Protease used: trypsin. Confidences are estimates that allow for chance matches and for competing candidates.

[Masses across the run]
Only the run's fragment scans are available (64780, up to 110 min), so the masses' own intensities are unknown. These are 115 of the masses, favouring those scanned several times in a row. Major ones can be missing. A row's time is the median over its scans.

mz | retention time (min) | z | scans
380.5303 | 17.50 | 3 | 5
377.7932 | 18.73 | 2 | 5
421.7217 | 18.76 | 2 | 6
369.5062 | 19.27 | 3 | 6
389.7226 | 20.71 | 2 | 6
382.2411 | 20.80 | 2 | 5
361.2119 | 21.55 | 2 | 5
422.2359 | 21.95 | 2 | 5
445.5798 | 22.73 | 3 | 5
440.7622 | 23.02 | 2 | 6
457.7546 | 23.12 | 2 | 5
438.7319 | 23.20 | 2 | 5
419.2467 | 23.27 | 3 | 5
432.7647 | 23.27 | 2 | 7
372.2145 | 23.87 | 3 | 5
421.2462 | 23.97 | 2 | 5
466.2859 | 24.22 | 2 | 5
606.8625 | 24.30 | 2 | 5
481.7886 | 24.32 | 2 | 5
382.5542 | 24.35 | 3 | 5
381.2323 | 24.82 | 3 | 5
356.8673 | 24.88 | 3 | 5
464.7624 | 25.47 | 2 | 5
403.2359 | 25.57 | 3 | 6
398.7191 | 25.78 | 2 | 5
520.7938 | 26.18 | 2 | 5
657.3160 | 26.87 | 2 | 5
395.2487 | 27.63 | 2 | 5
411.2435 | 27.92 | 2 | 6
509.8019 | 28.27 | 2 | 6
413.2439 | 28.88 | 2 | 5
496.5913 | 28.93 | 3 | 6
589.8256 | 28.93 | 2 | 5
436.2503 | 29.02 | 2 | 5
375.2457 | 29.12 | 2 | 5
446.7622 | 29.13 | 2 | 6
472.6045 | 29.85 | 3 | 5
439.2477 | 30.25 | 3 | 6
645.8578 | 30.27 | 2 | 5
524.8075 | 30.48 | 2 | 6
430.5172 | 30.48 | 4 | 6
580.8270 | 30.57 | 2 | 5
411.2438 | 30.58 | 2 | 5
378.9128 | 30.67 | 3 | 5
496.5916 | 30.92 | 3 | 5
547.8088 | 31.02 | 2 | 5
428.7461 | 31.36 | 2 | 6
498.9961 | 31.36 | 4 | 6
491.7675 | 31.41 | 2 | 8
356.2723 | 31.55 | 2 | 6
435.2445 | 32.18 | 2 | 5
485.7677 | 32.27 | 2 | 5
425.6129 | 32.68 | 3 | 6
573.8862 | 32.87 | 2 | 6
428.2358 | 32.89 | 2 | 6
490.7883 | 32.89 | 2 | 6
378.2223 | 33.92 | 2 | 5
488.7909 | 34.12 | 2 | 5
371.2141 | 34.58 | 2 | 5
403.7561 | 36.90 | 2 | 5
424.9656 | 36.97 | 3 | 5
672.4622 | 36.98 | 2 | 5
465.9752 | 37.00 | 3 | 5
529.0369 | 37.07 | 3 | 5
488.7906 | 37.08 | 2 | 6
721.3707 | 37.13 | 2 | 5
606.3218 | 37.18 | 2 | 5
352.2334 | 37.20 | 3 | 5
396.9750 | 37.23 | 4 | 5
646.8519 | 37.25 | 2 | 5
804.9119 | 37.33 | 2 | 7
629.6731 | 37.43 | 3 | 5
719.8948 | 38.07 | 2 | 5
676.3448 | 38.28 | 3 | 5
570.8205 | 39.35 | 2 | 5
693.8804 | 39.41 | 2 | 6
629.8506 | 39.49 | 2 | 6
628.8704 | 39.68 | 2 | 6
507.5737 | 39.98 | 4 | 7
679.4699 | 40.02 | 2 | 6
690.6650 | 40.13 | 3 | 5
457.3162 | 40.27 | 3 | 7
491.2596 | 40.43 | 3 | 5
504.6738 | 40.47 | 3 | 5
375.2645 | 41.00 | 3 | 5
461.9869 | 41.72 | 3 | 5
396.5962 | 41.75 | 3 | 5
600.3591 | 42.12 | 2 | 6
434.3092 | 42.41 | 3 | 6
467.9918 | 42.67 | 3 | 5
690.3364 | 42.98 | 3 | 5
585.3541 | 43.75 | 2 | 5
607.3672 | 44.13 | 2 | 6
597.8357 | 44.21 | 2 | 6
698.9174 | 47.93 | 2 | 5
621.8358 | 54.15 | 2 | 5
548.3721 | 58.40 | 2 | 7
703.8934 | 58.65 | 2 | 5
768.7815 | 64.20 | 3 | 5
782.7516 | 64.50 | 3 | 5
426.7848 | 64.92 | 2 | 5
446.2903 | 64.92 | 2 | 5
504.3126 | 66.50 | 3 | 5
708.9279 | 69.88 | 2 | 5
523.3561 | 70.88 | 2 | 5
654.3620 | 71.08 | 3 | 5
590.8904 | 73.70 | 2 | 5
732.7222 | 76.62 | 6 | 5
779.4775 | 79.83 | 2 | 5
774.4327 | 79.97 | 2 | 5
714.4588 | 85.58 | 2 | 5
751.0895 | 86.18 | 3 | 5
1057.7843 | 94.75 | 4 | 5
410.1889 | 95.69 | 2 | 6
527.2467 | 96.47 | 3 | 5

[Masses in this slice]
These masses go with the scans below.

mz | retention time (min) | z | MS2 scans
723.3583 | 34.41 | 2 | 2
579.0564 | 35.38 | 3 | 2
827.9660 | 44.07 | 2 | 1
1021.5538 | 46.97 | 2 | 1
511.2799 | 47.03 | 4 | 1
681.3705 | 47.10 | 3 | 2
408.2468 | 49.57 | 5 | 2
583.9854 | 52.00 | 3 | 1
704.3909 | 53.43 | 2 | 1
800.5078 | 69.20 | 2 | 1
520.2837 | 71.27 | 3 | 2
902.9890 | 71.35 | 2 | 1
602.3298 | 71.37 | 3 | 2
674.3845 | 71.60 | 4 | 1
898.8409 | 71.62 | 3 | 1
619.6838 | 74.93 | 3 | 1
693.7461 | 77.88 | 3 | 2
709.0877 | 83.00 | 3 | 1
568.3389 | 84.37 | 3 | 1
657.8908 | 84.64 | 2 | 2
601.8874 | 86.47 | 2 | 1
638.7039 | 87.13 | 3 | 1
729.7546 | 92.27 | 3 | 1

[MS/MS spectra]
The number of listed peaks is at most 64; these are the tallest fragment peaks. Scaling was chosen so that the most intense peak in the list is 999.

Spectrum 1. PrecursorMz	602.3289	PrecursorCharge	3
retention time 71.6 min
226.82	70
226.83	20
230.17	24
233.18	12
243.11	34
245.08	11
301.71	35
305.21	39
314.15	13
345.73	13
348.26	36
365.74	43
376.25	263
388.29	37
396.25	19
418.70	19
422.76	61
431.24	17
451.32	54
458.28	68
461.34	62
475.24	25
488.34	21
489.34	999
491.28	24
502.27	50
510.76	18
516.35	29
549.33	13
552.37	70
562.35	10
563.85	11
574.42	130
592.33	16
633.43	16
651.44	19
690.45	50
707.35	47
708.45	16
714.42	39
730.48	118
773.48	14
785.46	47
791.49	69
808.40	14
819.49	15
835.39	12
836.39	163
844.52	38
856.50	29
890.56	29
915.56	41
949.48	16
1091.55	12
Explained peaks: {"y3": 431.24, "y4": 502.27, "y6": 714.42, "y7": 785.46, "y8": 856.50, "b2": 491.28, "b3": 592.33, "b4": 707.35, "b5": 836.39, "b6": 949.48, "b8": 1091.55, "a5": 808.40, "cleaved tag": 305.21}
Call: (+304.21)-GETDELAALVAQQR, 0.90

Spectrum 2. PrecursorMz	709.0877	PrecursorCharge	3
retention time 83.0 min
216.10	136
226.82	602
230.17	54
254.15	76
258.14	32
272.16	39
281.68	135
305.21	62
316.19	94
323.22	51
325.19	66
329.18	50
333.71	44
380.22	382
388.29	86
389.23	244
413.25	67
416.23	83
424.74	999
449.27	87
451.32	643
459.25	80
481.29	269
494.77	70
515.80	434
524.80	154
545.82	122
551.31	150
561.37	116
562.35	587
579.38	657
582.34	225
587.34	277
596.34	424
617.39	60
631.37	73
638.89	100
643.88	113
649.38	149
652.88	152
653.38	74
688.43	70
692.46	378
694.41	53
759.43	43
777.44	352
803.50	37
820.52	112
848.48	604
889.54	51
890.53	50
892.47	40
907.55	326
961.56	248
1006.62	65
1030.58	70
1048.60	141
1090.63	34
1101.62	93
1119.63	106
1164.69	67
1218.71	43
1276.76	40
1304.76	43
Explained peaks: {"y1": 451.32, "y2": 579.38, "y3": 692.46, "y4": 820.52, "y5": 907.55, "y6": 1006.62, "y8": 1164.69, "b2": 449.27, "b3": 562.35, "b4": 649.38, "b5": 777.44, "b6": 848.48, "b7": 961.56, "b8": 1048.60, "b9": 1119.63, "b10": 1218.71, "y2-H2O": 561.37, "y2-NH3^2": 281.68, "y4-NH3": 803.50, "y5-H2O": 889.54, "y5-NH3": 890.53, "b4-H2O": 631.37, "b5-H2O": 759.43, "b8-H2O": 1030.58, "b9-H2O": 1101.62, "int SQ": 216.10, "int ALS-H2O": 254.15, "int GIS": 258.14, "int ALS": 272.16, "int ISQ": 329.18, "cleaved tag": 305.21}
Call: (+304.21)-SGISQALSAVSQLQK(+304.21), 0.99

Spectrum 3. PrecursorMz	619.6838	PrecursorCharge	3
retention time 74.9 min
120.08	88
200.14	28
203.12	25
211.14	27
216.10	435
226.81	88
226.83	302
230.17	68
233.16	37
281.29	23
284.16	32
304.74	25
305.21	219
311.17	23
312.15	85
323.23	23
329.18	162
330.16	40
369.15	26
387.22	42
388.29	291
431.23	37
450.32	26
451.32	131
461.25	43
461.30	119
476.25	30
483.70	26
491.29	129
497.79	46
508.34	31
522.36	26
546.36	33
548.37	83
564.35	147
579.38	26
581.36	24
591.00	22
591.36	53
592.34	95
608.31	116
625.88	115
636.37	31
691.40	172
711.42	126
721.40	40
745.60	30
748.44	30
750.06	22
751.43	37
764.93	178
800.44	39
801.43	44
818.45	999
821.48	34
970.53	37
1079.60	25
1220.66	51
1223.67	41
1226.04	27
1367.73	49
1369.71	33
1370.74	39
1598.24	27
Explained peaks: {"y4": 461.25, "y5": 608.31, "y6": 721.40, "y7": 818.45, "y8^2": 625.88, "y9^2": 691.40, "y10^2": 764.93, "y11^2": 821.48, "b2": 216.10, "b3": 329.18, "b4": 476.25, "y7-H2O": 800.44, "y7-NH3": 801.43, "b3-H2O": 311.17, "b3-NH3": 312.15, "int PI": 211.14, "int MK(+304.21)": 564.35, "int FMK(+304.21)": 711.42, "immonium F": 120.08, "cleaved tag": 305.21}
Call: TNLFMK(+304.21)PIFSQAR, 0.99

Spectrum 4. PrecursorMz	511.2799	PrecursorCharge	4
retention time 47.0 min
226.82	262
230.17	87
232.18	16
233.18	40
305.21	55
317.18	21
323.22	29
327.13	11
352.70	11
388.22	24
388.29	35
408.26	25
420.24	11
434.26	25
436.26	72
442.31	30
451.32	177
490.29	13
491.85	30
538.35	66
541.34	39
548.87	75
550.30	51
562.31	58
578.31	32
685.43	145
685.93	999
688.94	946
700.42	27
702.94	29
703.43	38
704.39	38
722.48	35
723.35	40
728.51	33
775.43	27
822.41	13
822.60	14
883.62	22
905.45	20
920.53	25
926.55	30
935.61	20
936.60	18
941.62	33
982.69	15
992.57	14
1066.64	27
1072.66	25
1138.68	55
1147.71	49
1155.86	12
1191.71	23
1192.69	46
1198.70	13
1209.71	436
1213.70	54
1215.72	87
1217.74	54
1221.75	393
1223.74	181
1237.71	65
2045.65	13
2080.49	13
Explained peaks: {"y1": 451.32, "y2": 538.35, "b1": 434.26, "b2": 562.31, "b4": 704.39, "b5": 775.43, "y7-H2O": 992.57, "cleaved tag": 305.21}
Call: (+304.21)-EQAAAQESANLSSK(+304.21), 0.90

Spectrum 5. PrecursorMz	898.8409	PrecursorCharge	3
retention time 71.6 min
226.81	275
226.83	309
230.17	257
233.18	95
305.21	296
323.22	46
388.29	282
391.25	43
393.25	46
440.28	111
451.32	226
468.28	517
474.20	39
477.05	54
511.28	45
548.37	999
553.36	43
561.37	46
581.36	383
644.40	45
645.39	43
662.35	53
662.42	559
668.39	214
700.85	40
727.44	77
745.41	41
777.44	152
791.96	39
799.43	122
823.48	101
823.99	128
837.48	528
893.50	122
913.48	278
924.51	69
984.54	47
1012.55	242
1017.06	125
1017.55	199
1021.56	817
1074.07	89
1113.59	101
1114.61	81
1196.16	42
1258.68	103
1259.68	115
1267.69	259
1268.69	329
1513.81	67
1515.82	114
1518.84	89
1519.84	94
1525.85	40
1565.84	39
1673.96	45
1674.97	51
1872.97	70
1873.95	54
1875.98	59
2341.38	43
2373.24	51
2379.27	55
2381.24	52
Explained peaks: {"y1": 451.32, "y2": 548.37, "y3": 662.42, "y4": 777.44, "y5": 924.51, "y6": 1021.56, "y6^2": 511.28, "y7^2": 727.44, "b1": 468.28, "b2": 581.36, "b3": 668.39, "b4": 799.43, "b5": 913.48, "b6": 1012.55, "b7": 1113.59, "b9": 1673.96, "b9^2": 837.48, "b12^2": 1017.06, "b13^2": 1074.07, "y3-H2O": 644.40, "y3-NH3": 645.39, "a1": 440.28, "a2": 553.36, "a6": 984.54, "int PFDN": 474.20, "int QK(+304.21)": 561.37, "cleaved tag": 305.21, "b12^2 M+1": 1017.55, "b9 M+1": 1674.97}
Call: (+304.21)-YISMNVTQK(+304.21)PFDNPK(+304.21), 0.99

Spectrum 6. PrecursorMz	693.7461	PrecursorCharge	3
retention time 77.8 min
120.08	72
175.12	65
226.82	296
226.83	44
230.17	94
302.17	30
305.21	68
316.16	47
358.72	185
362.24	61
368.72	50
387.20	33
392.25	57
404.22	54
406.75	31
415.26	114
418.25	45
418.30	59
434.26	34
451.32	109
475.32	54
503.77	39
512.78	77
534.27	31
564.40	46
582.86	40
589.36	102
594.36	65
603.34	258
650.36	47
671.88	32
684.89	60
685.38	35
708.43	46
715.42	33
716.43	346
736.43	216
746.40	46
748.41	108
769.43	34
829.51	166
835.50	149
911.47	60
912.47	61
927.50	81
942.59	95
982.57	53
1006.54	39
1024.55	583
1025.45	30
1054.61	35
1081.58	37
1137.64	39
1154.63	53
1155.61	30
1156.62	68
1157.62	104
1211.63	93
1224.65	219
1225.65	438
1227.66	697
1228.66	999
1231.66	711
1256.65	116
Explained peaks: {"y1": 175.12, "y7": 769.43, "y9": 927.50, "y10": 1024.55, "y10^2": 512.78, "y11": 1137.64, "b1": 392.25, "b3": 603.34, "b4": 716.43, "b5": 829.51, "b6": 942.59, "y10-H2O": 1006.54, "y10-H2O^2": 503.77, "y16-H2O^2": 835.50, "cleaved tag": 305.21}
Call: (+304.21)-SPNILLIPGTSSVAHLR, 0.99
Probable co-eluting peptide: (+304.21)-GINFVFATGR [z=2] - y4 404.22, b2 475.32, b3 589.36, y6 650.36, b4 736.43, y8 911.47, b6 982.57

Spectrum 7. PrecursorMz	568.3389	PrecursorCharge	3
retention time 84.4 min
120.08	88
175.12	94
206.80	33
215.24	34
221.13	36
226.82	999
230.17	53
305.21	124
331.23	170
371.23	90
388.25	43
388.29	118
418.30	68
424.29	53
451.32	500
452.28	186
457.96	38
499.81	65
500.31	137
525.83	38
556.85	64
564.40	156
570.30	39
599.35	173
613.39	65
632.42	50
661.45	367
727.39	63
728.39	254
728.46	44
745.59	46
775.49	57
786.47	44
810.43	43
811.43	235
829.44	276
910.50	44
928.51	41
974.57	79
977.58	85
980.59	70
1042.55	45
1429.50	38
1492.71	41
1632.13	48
Explained peaks: {"y1": 451.32, "y2": 564.40, "y3": 661.45, "y3^2": 331.23, "y4": 775.49, "y4^2": 388.25, "b1": 452.28, "b2": 599.35, "b3": 728.39, "b4": 829.44, "b5": 928.51, "b6": 1042.55, "b4-H2O": 811.43, "b5-H2O": 910.50, "a1": 424.29, "immonium F": 120.08, "cleaved tag": 305.21}
Call: (+304.21)-FFETVNPLK(+304.21), 0.99

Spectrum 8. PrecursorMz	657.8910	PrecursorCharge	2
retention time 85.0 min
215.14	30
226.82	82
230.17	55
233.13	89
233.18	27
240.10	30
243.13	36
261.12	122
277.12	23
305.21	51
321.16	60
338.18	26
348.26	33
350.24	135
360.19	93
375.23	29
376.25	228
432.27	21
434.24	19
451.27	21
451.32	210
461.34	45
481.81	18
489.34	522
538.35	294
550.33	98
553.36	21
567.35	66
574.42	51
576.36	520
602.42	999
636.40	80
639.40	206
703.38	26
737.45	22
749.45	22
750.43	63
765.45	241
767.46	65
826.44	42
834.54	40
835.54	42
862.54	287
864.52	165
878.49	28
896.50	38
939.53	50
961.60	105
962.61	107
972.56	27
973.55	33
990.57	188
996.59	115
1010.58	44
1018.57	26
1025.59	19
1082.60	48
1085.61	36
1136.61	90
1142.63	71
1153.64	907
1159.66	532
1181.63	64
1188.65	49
Explained peaks: {"y2": 338.18, "y3": 451.27, "y4": 550.33, "y6": 826.44, "y7": 939.53, "b1": 376.25, "b2": 489.34, "b3": 636.40, "b4": 765.45, "b5": 864.52, "b7^2": 567.35, "y2-NH3": 321.16, "y3-NH3": 434.24, "a1": 348.26, "a2": 461.34, "a4": 737.45, "cleaved tag": 305.21}
Call: (+304.21)-AIFEVIRY, 0.99

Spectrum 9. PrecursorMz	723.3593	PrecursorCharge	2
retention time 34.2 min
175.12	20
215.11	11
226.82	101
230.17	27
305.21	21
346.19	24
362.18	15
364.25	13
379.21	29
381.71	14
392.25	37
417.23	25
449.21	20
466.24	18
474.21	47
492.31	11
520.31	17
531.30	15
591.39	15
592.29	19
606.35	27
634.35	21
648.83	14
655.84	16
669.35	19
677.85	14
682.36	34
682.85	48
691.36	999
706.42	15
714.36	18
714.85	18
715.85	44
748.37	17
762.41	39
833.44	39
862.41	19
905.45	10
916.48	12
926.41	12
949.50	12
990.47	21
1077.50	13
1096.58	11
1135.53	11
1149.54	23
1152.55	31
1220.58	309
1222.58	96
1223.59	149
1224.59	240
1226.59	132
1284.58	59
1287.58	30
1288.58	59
Explained peaks: {"y1": 175.12, "y3": 379.21, "y4": 466.24, "y9": 926.41, "b1": 392.25, "b2": 520.31, "b3": 634.35, "b5": 762.41, "b6": 833.44, "y2-NH3": 215.11, "y3-NH3": 362.18, "y4-NH3": 449.21, "y8-CH4SO": 748.37, "y9-CH4SO": 862.41, "y10-CH4SO": 990.47, "b7-CH4SO": 916.48, "a1": 364.25, "a2": 492.31, "a3": 606.35, "parent-CH4SO^2": 691.36, "parent-H2O^2": 714.36, "parent-NH3^2": 714.85, "cleaved tag": 305.21}
Call: (+304.21)-SQNGAAM(+15.99)SFGR, 0.99

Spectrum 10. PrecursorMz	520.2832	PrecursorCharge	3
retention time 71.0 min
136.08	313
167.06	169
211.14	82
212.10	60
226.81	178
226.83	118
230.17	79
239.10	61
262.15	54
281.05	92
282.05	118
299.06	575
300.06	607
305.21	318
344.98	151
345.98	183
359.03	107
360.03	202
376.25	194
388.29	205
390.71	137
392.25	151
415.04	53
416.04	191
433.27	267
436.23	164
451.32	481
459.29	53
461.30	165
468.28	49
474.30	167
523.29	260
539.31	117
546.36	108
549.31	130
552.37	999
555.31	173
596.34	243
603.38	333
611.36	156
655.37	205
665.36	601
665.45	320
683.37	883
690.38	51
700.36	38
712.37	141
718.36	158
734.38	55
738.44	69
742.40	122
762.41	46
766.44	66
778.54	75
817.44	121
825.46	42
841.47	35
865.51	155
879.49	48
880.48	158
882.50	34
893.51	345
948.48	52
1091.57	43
Explained peaks: {"y2": 262.15, "y4": 474.30, "y5": 611.36, "y6": 742.40, "y7": 841.47, "y9": 1091.57, "b1": 468.28, "b2": 555.31, "b3": 718.36, "b4": 817.44, "b5": 948.48, "b3-H2O": 700.36, "a3": 690.38, "immonium Y": 136.08, "cleaved tag": 305.21}
Call: (+304.21)-YSYVMHLVSR, 0.90
Probable co-eluting peptide: (+304.21)-AM(+15.99)PNLYIGFGR [z=3] - y4 436.23, b2 523.29, y5 549.31, y6 712.37, b4 734.38, y7 825.46

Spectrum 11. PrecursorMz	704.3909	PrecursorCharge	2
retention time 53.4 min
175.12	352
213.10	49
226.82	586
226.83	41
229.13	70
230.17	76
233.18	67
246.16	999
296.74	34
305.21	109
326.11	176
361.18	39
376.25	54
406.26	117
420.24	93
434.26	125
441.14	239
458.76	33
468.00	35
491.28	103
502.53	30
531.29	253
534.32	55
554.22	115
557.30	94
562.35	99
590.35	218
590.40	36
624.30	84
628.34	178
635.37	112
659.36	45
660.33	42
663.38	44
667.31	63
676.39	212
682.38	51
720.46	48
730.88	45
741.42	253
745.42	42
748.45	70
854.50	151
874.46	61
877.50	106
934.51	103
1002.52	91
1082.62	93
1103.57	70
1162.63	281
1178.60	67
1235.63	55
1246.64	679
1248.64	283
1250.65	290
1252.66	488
Explained peaks: {"y1": 175.12, "y2": 246.16, "y3": 361.18, "y5": 531.29, "y6": 660.33, "y8": 874.46, "y9": 1002.52, "b1": 406.26, "b2": 534.32, "b3": 635.37, "b4": 748.45, "b5": 877.50, "b6": 934.51, "b8": 1162.63, "y2-NH3": 229.13, "a4": 720.46, "cleaved tag": 305.21}
Call: (+304.21)-TQTLEGLDAR, 0.99

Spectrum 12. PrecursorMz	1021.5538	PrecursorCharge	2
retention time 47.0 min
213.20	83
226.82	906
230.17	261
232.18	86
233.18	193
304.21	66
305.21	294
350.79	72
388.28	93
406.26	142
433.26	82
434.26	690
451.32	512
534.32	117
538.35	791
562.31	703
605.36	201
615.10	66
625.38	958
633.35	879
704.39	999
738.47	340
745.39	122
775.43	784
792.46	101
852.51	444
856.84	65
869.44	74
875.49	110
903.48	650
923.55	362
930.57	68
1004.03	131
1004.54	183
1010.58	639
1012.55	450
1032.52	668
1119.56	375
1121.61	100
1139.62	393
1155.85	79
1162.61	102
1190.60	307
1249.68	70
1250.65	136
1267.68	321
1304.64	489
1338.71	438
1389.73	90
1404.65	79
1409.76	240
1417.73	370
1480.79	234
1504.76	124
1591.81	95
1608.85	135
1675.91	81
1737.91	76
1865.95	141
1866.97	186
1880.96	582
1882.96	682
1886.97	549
Same neutral mass as scan 4, at another charge and at about the same time. Recurring here: scan 4's b1, b2, b4, b5, y1 and y2.
Explained peaks: {"y1": 451.32, "y2": 538.35, "y3": 625.38, "y4": 738.47, "y5": 852.51, "y6": 923.55, "y7": 1010.58, "y8": 1139.62, "y9": 1267.68, "y10": 1338.71, "y11": 1409.76, "y12": 1480.79, "y13": 1608.85, "b1": 434.26, "b2": 562.31, "b3": 633.35, "b4": 704.39, "b5": 775.43, "b6": 903.48, "b7": 1032.52, "b8": 1119.56, "b9": 1190.60, "b10": 1304.64, "b11": 1417.73, "b12": 1504.76, "b13": 1591.81, "y8-H2O": 1121.61, "y9-H2O": 1249.68, "y9-NH3": 1250.65, "a1": 406.26, "a2": 534.32, "a3": 605.36, "a6": 875.49, "a7": 1004.54, "a11": 1389.73, "parent-H2O^2": 1012.55, "cleaved tag": 305.21}
Call: (+304.21)-EQAAAQESANLSSK(+304.21), 0.99

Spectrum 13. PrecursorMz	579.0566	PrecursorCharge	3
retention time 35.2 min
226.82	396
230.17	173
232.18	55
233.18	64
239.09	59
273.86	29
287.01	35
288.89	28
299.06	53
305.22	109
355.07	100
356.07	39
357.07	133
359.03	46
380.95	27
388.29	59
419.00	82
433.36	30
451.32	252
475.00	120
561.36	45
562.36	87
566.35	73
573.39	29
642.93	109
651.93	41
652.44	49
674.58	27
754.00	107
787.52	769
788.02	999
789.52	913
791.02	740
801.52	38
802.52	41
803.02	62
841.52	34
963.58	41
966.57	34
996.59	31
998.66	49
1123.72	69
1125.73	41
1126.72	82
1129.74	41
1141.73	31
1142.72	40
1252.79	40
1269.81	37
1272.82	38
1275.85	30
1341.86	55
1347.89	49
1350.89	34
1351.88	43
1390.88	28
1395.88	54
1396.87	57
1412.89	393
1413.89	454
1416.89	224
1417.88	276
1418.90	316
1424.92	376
Explained peaks: no ion series assigned
Call: unassigned

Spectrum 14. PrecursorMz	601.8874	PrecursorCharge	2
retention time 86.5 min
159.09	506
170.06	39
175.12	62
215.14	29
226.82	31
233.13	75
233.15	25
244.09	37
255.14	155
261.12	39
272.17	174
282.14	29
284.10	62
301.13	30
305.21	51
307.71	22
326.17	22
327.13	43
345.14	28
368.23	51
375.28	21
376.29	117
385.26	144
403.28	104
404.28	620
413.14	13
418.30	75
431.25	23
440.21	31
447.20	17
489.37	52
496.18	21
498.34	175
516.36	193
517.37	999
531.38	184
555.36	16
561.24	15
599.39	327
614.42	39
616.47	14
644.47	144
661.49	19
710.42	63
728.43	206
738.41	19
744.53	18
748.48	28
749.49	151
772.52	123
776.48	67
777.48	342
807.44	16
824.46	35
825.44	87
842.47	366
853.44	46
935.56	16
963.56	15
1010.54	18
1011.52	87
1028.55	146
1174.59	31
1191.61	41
Explained peaks: {"y2": 233.15, "y4": 431.25, "b1": 418.30, "b2": 531.38, "b3": 644.47, "b4": 772.52, "y2-H2O": 215.14, "a3": 616.47, "a4": 744.53, "cleaved tag": 305.21}
Call: (+304.21)-LLIQPTTL, 0.50
Probable co-eluting peptide: (+304.21)-VIPYWNETILPR [z=3] - y1 175.12, y2 272.17, y3 385.26, y4 498.34, b2 517.37, y5 599.39, b3 614.42, y6 728.43, b4 777.48, y7 842.47, b5 963.56, y8 1028.55, y9 1191.61

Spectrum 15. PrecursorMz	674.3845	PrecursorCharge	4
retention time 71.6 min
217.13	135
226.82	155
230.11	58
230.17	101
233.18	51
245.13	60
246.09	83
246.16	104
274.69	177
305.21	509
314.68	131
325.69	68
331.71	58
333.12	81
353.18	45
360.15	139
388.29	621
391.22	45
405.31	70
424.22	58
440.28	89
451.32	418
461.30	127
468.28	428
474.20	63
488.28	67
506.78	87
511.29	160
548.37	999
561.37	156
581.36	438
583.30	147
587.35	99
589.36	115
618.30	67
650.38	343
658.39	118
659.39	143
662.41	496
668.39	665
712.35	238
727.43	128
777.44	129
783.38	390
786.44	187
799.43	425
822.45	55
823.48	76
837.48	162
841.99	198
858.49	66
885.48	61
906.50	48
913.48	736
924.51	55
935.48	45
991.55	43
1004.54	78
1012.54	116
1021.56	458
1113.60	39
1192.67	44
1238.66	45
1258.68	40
The same neutral mass as scan 5, in a different charge state and at about the same time. Shared peaks include scan 5's y1, y2, y3, y4, y5, y6, y6^2 and y7^2.
Explained peaks: {"y1": 451.32, "y2": 548.37, "y2^2": 274.69, "y3": 662.41, "y3^2": 331.71, "y4": 777.44, "y5": 924.51, "y6": 1021.56, "y6^2": 511.29, "y7^2": 727.43, "y9^2": 841.99, "b1": 468.28, "b2": 581.36, "b3": 668.39, "b4": 799.43, "b5": 913.48, "b6": 1012.54, "b7": 1113.60, "b9^2": 837.48, "y5-H2O": 906.50, "y6-NH3": 1004.54, "b3-H2O": 650.38, "a1": 440.28, "a5": 885.48, "int PF-CO": 217.13, "int TQ": 230.11, "int PF": 245.13, "int MN": 246.09, "int SMN": 333.12, "int PFD": 360.15, "int PFDN": 474.20, "int QK(+304.21)": 561.37, "cleaved tag": 305.21}
Call: (+304.21)-YISMNVTQK(+304.21)PFDNPK(+304.21), 0.99

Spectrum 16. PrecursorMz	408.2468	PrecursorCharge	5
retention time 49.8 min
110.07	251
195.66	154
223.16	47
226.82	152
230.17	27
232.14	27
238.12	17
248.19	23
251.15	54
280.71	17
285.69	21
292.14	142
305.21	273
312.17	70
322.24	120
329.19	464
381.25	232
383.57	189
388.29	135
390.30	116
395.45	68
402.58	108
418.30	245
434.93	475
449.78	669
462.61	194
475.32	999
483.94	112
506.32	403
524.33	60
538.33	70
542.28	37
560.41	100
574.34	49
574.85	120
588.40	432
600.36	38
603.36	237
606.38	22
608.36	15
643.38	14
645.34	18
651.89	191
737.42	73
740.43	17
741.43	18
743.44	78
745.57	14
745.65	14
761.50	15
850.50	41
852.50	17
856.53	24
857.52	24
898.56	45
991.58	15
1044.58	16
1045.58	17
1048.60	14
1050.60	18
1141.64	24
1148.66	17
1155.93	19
Explained peaks: {"y2": 232.14, "y3": 329.19, "y4": 761.50, "y4^2": 381.25, "y5": 898.56, "y5^2": 449.78, "y6^2": 506.32, "y7^2": 574.85, "y7^3": 383.57, "y8^2": 603.36, "y8^3": 402.58, "y9^2": 651.89, "y9^3": 434.93, "y10^3": 483.94, "b1": 418.30, "b2": 475.32, "b3": 588.40, "y3-NH3": 312.17, "y9-NH3^2": 643.38, "a1": 390.30, "a3": 560.41, "parent-CH4SO^5": 395.45, "int HI-CO": 223.16, "int HI": 251.15, "int PGH": 292.14, "int PGHIH": 542.28, "immonium H": 110.07, "cleaved tag": 305.21}
Call: (+304.21)-IGIM(+15.99)PGHIHK(+304.21)PGR, 0.99

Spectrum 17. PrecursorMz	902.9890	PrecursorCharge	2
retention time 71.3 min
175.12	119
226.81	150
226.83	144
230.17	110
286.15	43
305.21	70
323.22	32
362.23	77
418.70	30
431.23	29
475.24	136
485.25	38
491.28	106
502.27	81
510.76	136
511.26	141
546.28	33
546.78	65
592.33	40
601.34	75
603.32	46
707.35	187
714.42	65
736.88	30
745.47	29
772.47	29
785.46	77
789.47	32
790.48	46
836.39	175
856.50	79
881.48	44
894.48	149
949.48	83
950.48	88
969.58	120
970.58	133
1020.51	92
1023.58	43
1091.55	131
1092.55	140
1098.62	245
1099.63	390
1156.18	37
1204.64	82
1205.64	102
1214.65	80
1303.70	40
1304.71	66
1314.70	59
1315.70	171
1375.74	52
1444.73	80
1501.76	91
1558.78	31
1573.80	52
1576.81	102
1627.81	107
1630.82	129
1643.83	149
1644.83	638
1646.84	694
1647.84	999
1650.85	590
The same neutral mass as scan 1, at another charge and at about the same time. The peaks in common include that scan's b5, b6, b8, y3, y4, y6, y7 and y8.
Explained peaks: {"y1": 175.12, "y3": 431.23, "y4": 502.27, "y5": 601.34, "y6": 714.42, "y7": 785.46, "y8": 856.50, "y9": 969.58, "y10": 1098.62, "y12": 1314.70, "b1": 362.23, "b2": 491.28, "b3": 592.33, "b4": 707.35, "b5": 836.39, "b6": 949.48, "b7": 1020.51, "b8": 1091.55, "b9": 1204.64, "b10": 1303.70, "y2-NH3": 286.15, "y4-NH3": 485.25, "cleaved tag": 305.21, "b6 M+1": 950.48, "y9 M+1": 970.58, "b8 M+1": 1092.55, "b9 M+1": 1205.64}
Call: (+304.21)-GETDELAALVAQQR, 0.99

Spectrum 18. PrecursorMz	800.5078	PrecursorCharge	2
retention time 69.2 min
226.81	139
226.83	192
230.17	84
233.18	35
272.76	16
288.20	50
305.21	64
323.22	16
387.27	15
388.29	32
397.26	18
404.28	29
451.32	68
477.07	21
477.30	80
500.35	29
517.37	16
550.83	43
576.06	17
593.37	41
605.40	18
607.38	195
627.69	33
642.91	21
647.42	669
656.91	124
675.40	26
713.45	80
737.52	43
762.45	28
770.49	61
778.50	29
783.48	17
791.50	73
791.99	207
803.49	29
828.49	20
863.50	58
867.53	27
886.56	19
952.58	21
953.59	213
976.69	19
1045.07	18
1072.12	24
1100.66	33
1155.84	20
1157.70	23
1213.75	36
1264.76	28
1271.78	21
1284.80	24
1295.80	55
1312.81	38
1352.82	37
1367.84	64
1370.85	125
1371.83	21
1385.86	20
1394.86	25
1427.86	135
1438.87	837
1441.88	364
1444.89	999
Explained peaks: {"y2": 288.20, "y3": 387.27, "y4": 500.35, "y5": 647.42, "y6": 762.45, "y7": 863.50, "b1": 737.52, "b3": 953.59, "b4": 1100.66, "b4^2": 550.83, "b5": 1213.75, "b5^2": 607.38, "b6": 1312.81, "b6^2": 656.91, "b7^2": 713.45, "b6-NH3": 1295.80, "parent-H2O^2": 791.50, "parent-NH3^2": 791.99, "cleaved tag": 305.21}
Call: (+304.21)-K(+304.21)TDFLVLR, 0.99

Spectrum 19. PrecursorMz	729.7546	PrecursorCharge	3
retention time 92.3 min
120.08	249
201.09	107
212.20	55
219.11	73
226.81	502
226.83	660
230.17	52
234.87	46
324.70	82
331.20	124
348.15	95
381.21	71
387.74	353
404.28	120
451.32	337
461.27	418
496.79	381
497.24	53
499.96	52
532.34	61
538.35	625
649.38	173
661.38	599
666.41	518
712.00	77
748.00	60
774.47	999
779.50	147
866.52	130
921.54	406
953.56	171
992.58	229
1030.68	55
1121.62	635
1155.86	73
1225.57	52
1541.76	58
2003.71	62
Explained peaks: {"y1": 451.32, "y2": 538.35, "y3": 666.41, "y4": 779.50, "y5": 866.52, "y6": 953.56, "b1": 404.28, "b2": 532.34, "b3": 661.38, "b4": 774.47, "b5": 921.54, "b6": 992.58, "b7": 1121.62, "y3-NH3": 649.38, "y3-H2O^2": 324.70, "int AE": 201.09, "int FA": 219.11, "int FAE": 348.15, "immonium F": 120.08}
Call: (+304.21)-VQELFAEISSLQSK(+304.21), 0.99

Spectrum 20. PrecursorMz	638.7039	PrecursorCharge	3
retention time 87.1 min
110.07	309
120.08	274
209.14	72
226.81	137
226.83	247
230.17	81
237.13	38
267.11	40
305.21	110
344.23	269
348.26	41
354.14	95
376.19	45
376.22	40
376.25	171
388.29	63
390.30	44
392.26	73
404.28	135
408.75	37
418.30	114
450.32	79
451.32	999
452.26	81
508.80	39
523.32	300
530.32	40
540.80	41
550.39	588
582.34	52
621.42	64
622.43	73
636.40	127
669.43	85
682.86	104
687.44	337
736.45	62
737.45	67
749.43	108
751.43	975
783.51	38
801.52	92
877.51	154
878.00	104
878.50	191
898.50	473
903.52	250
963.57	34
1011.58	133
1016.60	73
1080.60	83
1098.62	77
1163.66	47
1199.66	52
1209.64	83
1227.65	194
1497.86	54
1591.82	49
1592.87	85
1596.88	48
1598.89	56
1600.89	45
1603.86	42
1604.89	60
Explained peaks: {"y1": 451.32, "y2": 550.39, "y3": 687.44, "y3^2": 344.23, "y4^2": 408.75, "y5": 903.52, "y5^2": 452.26, "y6": 1016.60, "y6^2": 508.80, "y7": 1163.66, "y7^2": 582.34, "b1": 376.25, "b2": 523.32, "b3": 636.40, "b4": 751.43, "b5": 898.50, "b6": 1011.58, "b7": 1098.62, "b8": 1227.65, "b9^2": 682.86, "b7-H2O": 1080.60, "b8-H2O": 1209.64, "a1": 348.26, "a8": 1199.66, "int HV-CO": 209.14, "int HV": 237.13, "int EH": 267.11, "int SEH": 354.14, "int FID": 376.19, "immonium H": 110.07, "immonium F": 120.08, "cleaved tag": 305.21}
Call: (+304.21)-AFIDFLSEHVK(+304.21), 0.99

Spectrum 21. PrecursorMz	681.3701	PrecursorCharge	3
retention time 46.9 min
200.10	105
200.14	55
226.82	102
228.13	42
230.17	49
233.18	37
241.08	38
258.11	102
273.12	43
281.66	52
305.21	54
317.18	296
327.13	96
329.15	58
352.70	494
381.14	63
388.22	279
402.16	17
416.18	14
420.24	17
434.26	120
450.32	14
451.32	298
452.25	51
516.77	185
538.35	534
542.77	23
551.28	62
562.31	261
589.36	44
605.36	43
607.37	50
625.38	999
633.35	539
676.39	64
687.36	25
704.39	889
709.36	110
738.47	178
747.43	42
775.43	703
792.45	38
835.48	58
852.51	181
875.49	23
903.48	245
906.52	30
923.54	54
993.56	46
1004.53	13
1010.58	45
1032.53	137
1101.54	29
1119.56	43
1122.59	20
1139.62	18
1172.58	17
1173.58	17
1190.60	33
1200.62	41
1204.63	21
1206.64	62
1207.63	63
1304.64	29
The same neutral mass as scan 4, in a different charge state and at about the same time. Recurring here: scan 4's b1, b2, b4, b5, y1 and y2.
Explained peaks: {"y1": 451.32, "y2": 538.35, "y3": 625.38, "y4": 738.47, "y5": 852.51, "y6": 923.54, "y7": 1010.58, "y8": 1139.62, "b1": 434.26, "b2": 562.31, "b3": 633.35, "b4": 704.39, "b5": 775.43, "b6": 903.48, "b7": 1032.53, "b8": 1119.56, "b9": 1190.60, "b10": 1304.64, "y3-H2O": 607.37, "y5-NH3": 835.48, "y6-NH3": 906.52, "y7-NH3": 993.56, "y8-NH3": 1122.59, "b4-NH3": 687.36, "b8-H2O": 1101.54, "b9-H2O": 1172.58, "a3": 605.36, "a4": 676.39, "a5": 747.43, "a6": 875.49, "a7": 1004.53, "int QA": 200.10, "int NL-CO": 200.14, "int NL": 228.13, "int QE": 258.11, "int SAN": 273.12, "int AQE": 329.15, "int ESAN": 402.16, "int AQES": 416.18, "cleaved tag": 305.21, "b9-H2O M+1": 1173.58}
Call: (+304.21)-EQAAAQESANLSSK(+304.21), 0.99

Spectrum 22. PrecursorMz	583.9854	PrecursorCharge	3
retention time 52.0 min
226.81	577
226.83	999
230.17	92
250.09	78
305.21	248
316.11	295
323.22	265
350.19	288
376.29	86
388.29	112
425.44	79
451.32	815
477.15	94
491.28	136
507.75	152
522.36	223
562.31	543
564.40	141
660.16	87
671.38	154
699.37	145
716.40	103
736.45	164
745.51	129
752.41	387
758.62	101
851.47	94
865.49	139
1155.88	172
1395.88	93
Explained peaks: {"y1": 451.32, "y2": 564.40, "y4": 736.45, "y5": 865.49, "b2": 491.28, "b3": 562.31, "b4": 699.37, "b4^2": 350.19, "b6^2": 507.75, "a4": 671.38, "cleaved tag": 305.21}
Call: (+304.21)-GQ(+0.98)AHWEGDIK(+304.21), 0.98

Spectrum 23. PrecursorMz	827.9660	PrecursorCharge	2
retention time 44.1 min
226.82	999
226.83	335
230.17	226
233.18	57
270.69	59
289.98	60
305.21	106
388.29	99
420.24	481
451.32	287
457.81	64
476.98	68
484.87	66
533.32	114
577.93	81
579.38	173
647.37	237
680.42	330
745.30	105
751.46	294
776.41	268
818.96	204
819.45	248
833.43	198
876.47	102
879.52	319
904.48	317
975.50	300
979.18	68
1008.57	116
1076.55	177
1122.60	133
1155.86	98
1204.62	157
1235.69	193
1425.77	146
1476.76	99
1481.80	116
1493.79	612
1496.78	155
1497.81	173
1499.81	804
Explained peaks: {"y1": 451.32, "y2": 579.38, "y3": 680.42, "y4": 751.46, "y6": 879.52, "y7": 1008.57, "y8": 1122.60, "y9": 1235.69, "b1": 420.24, "b2": 533.32, "b3": 647.37, "b4": 776.41, "b5": 833.43, "b7": 975.50, "b8": 1076.55, "b9": 1204.62, "parent-H2O^2": 818.96, "parent-NH3^2": 819.45, "cleaved tag": 305.21}
Call: (+304.21)-DLNEGAATQK(+304.21), 0.99

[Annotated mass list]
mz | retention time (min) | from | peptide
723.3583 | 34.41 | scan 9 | (+304.21)-SQNGAAM(+15.99)SFGR
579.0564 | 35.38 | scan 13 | not assigned
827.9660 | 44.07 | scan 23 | (+304.21)-DLNEGAATQK(+304.21)
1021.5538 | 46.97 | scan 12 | (+304.21)-EQAAAQESANLSSK(+304.21)
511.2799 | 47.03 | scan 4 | (+304.21)-EQAAAQESANLSSK(+304.21)
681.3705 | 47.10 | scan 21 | (+304.21)-EQAAAQESANLSSK(+304.21)
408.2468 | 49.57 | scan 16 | (+304.21)-IGIM(+15.99)PGHIHK(+304.21)PGR
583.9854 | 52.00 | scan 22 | (+304.21)-GQ(+0.98)AHWEGDIK(+304.21)
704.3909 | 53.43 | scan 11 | (+304.21)-TQTLEGLDAR
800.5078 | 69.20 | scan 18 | (+304.21)-K(+304.21)TDFLVLR
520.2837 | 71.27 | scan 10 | (+304.21)-YSYVMHLVSR
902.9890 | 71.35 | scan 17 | (+304.21)-GETDELAALVAQQR
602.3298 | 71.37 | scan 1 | (+304.21)-GETDELAALVAQQR
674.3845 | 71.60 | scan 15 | (+304.21)-YISMNVTQK(+304.21)PFDNPK(+304.21)
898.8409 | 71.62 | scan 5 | (+304.21)-YISMNVTQK(+304.21)PFDNPK(+304.21)
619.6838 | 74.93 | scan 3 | TNLFMK(+304.21)PIFSQAR
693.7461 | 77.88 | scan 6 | (+304.21)-SPNILLIPGTSSVAHLR
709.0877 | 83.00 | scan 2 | (+304.21)-SGISQALSAVSQLQK(+304.21)
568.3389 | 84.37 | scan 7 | (+304.21)-FFETVNPLK(+304.21)
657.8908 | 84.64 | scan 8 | (+304.21)-AIFEVIRY
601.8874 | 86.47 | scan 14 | (+304.21)-LLIQPTTL (uncertain)
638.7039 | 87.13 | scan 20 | (+304.21)-AFIDFLSEHVK(+304.21)
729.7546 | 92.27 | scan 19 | (+304.21)-VQELFAEISSLQSK(+304.21)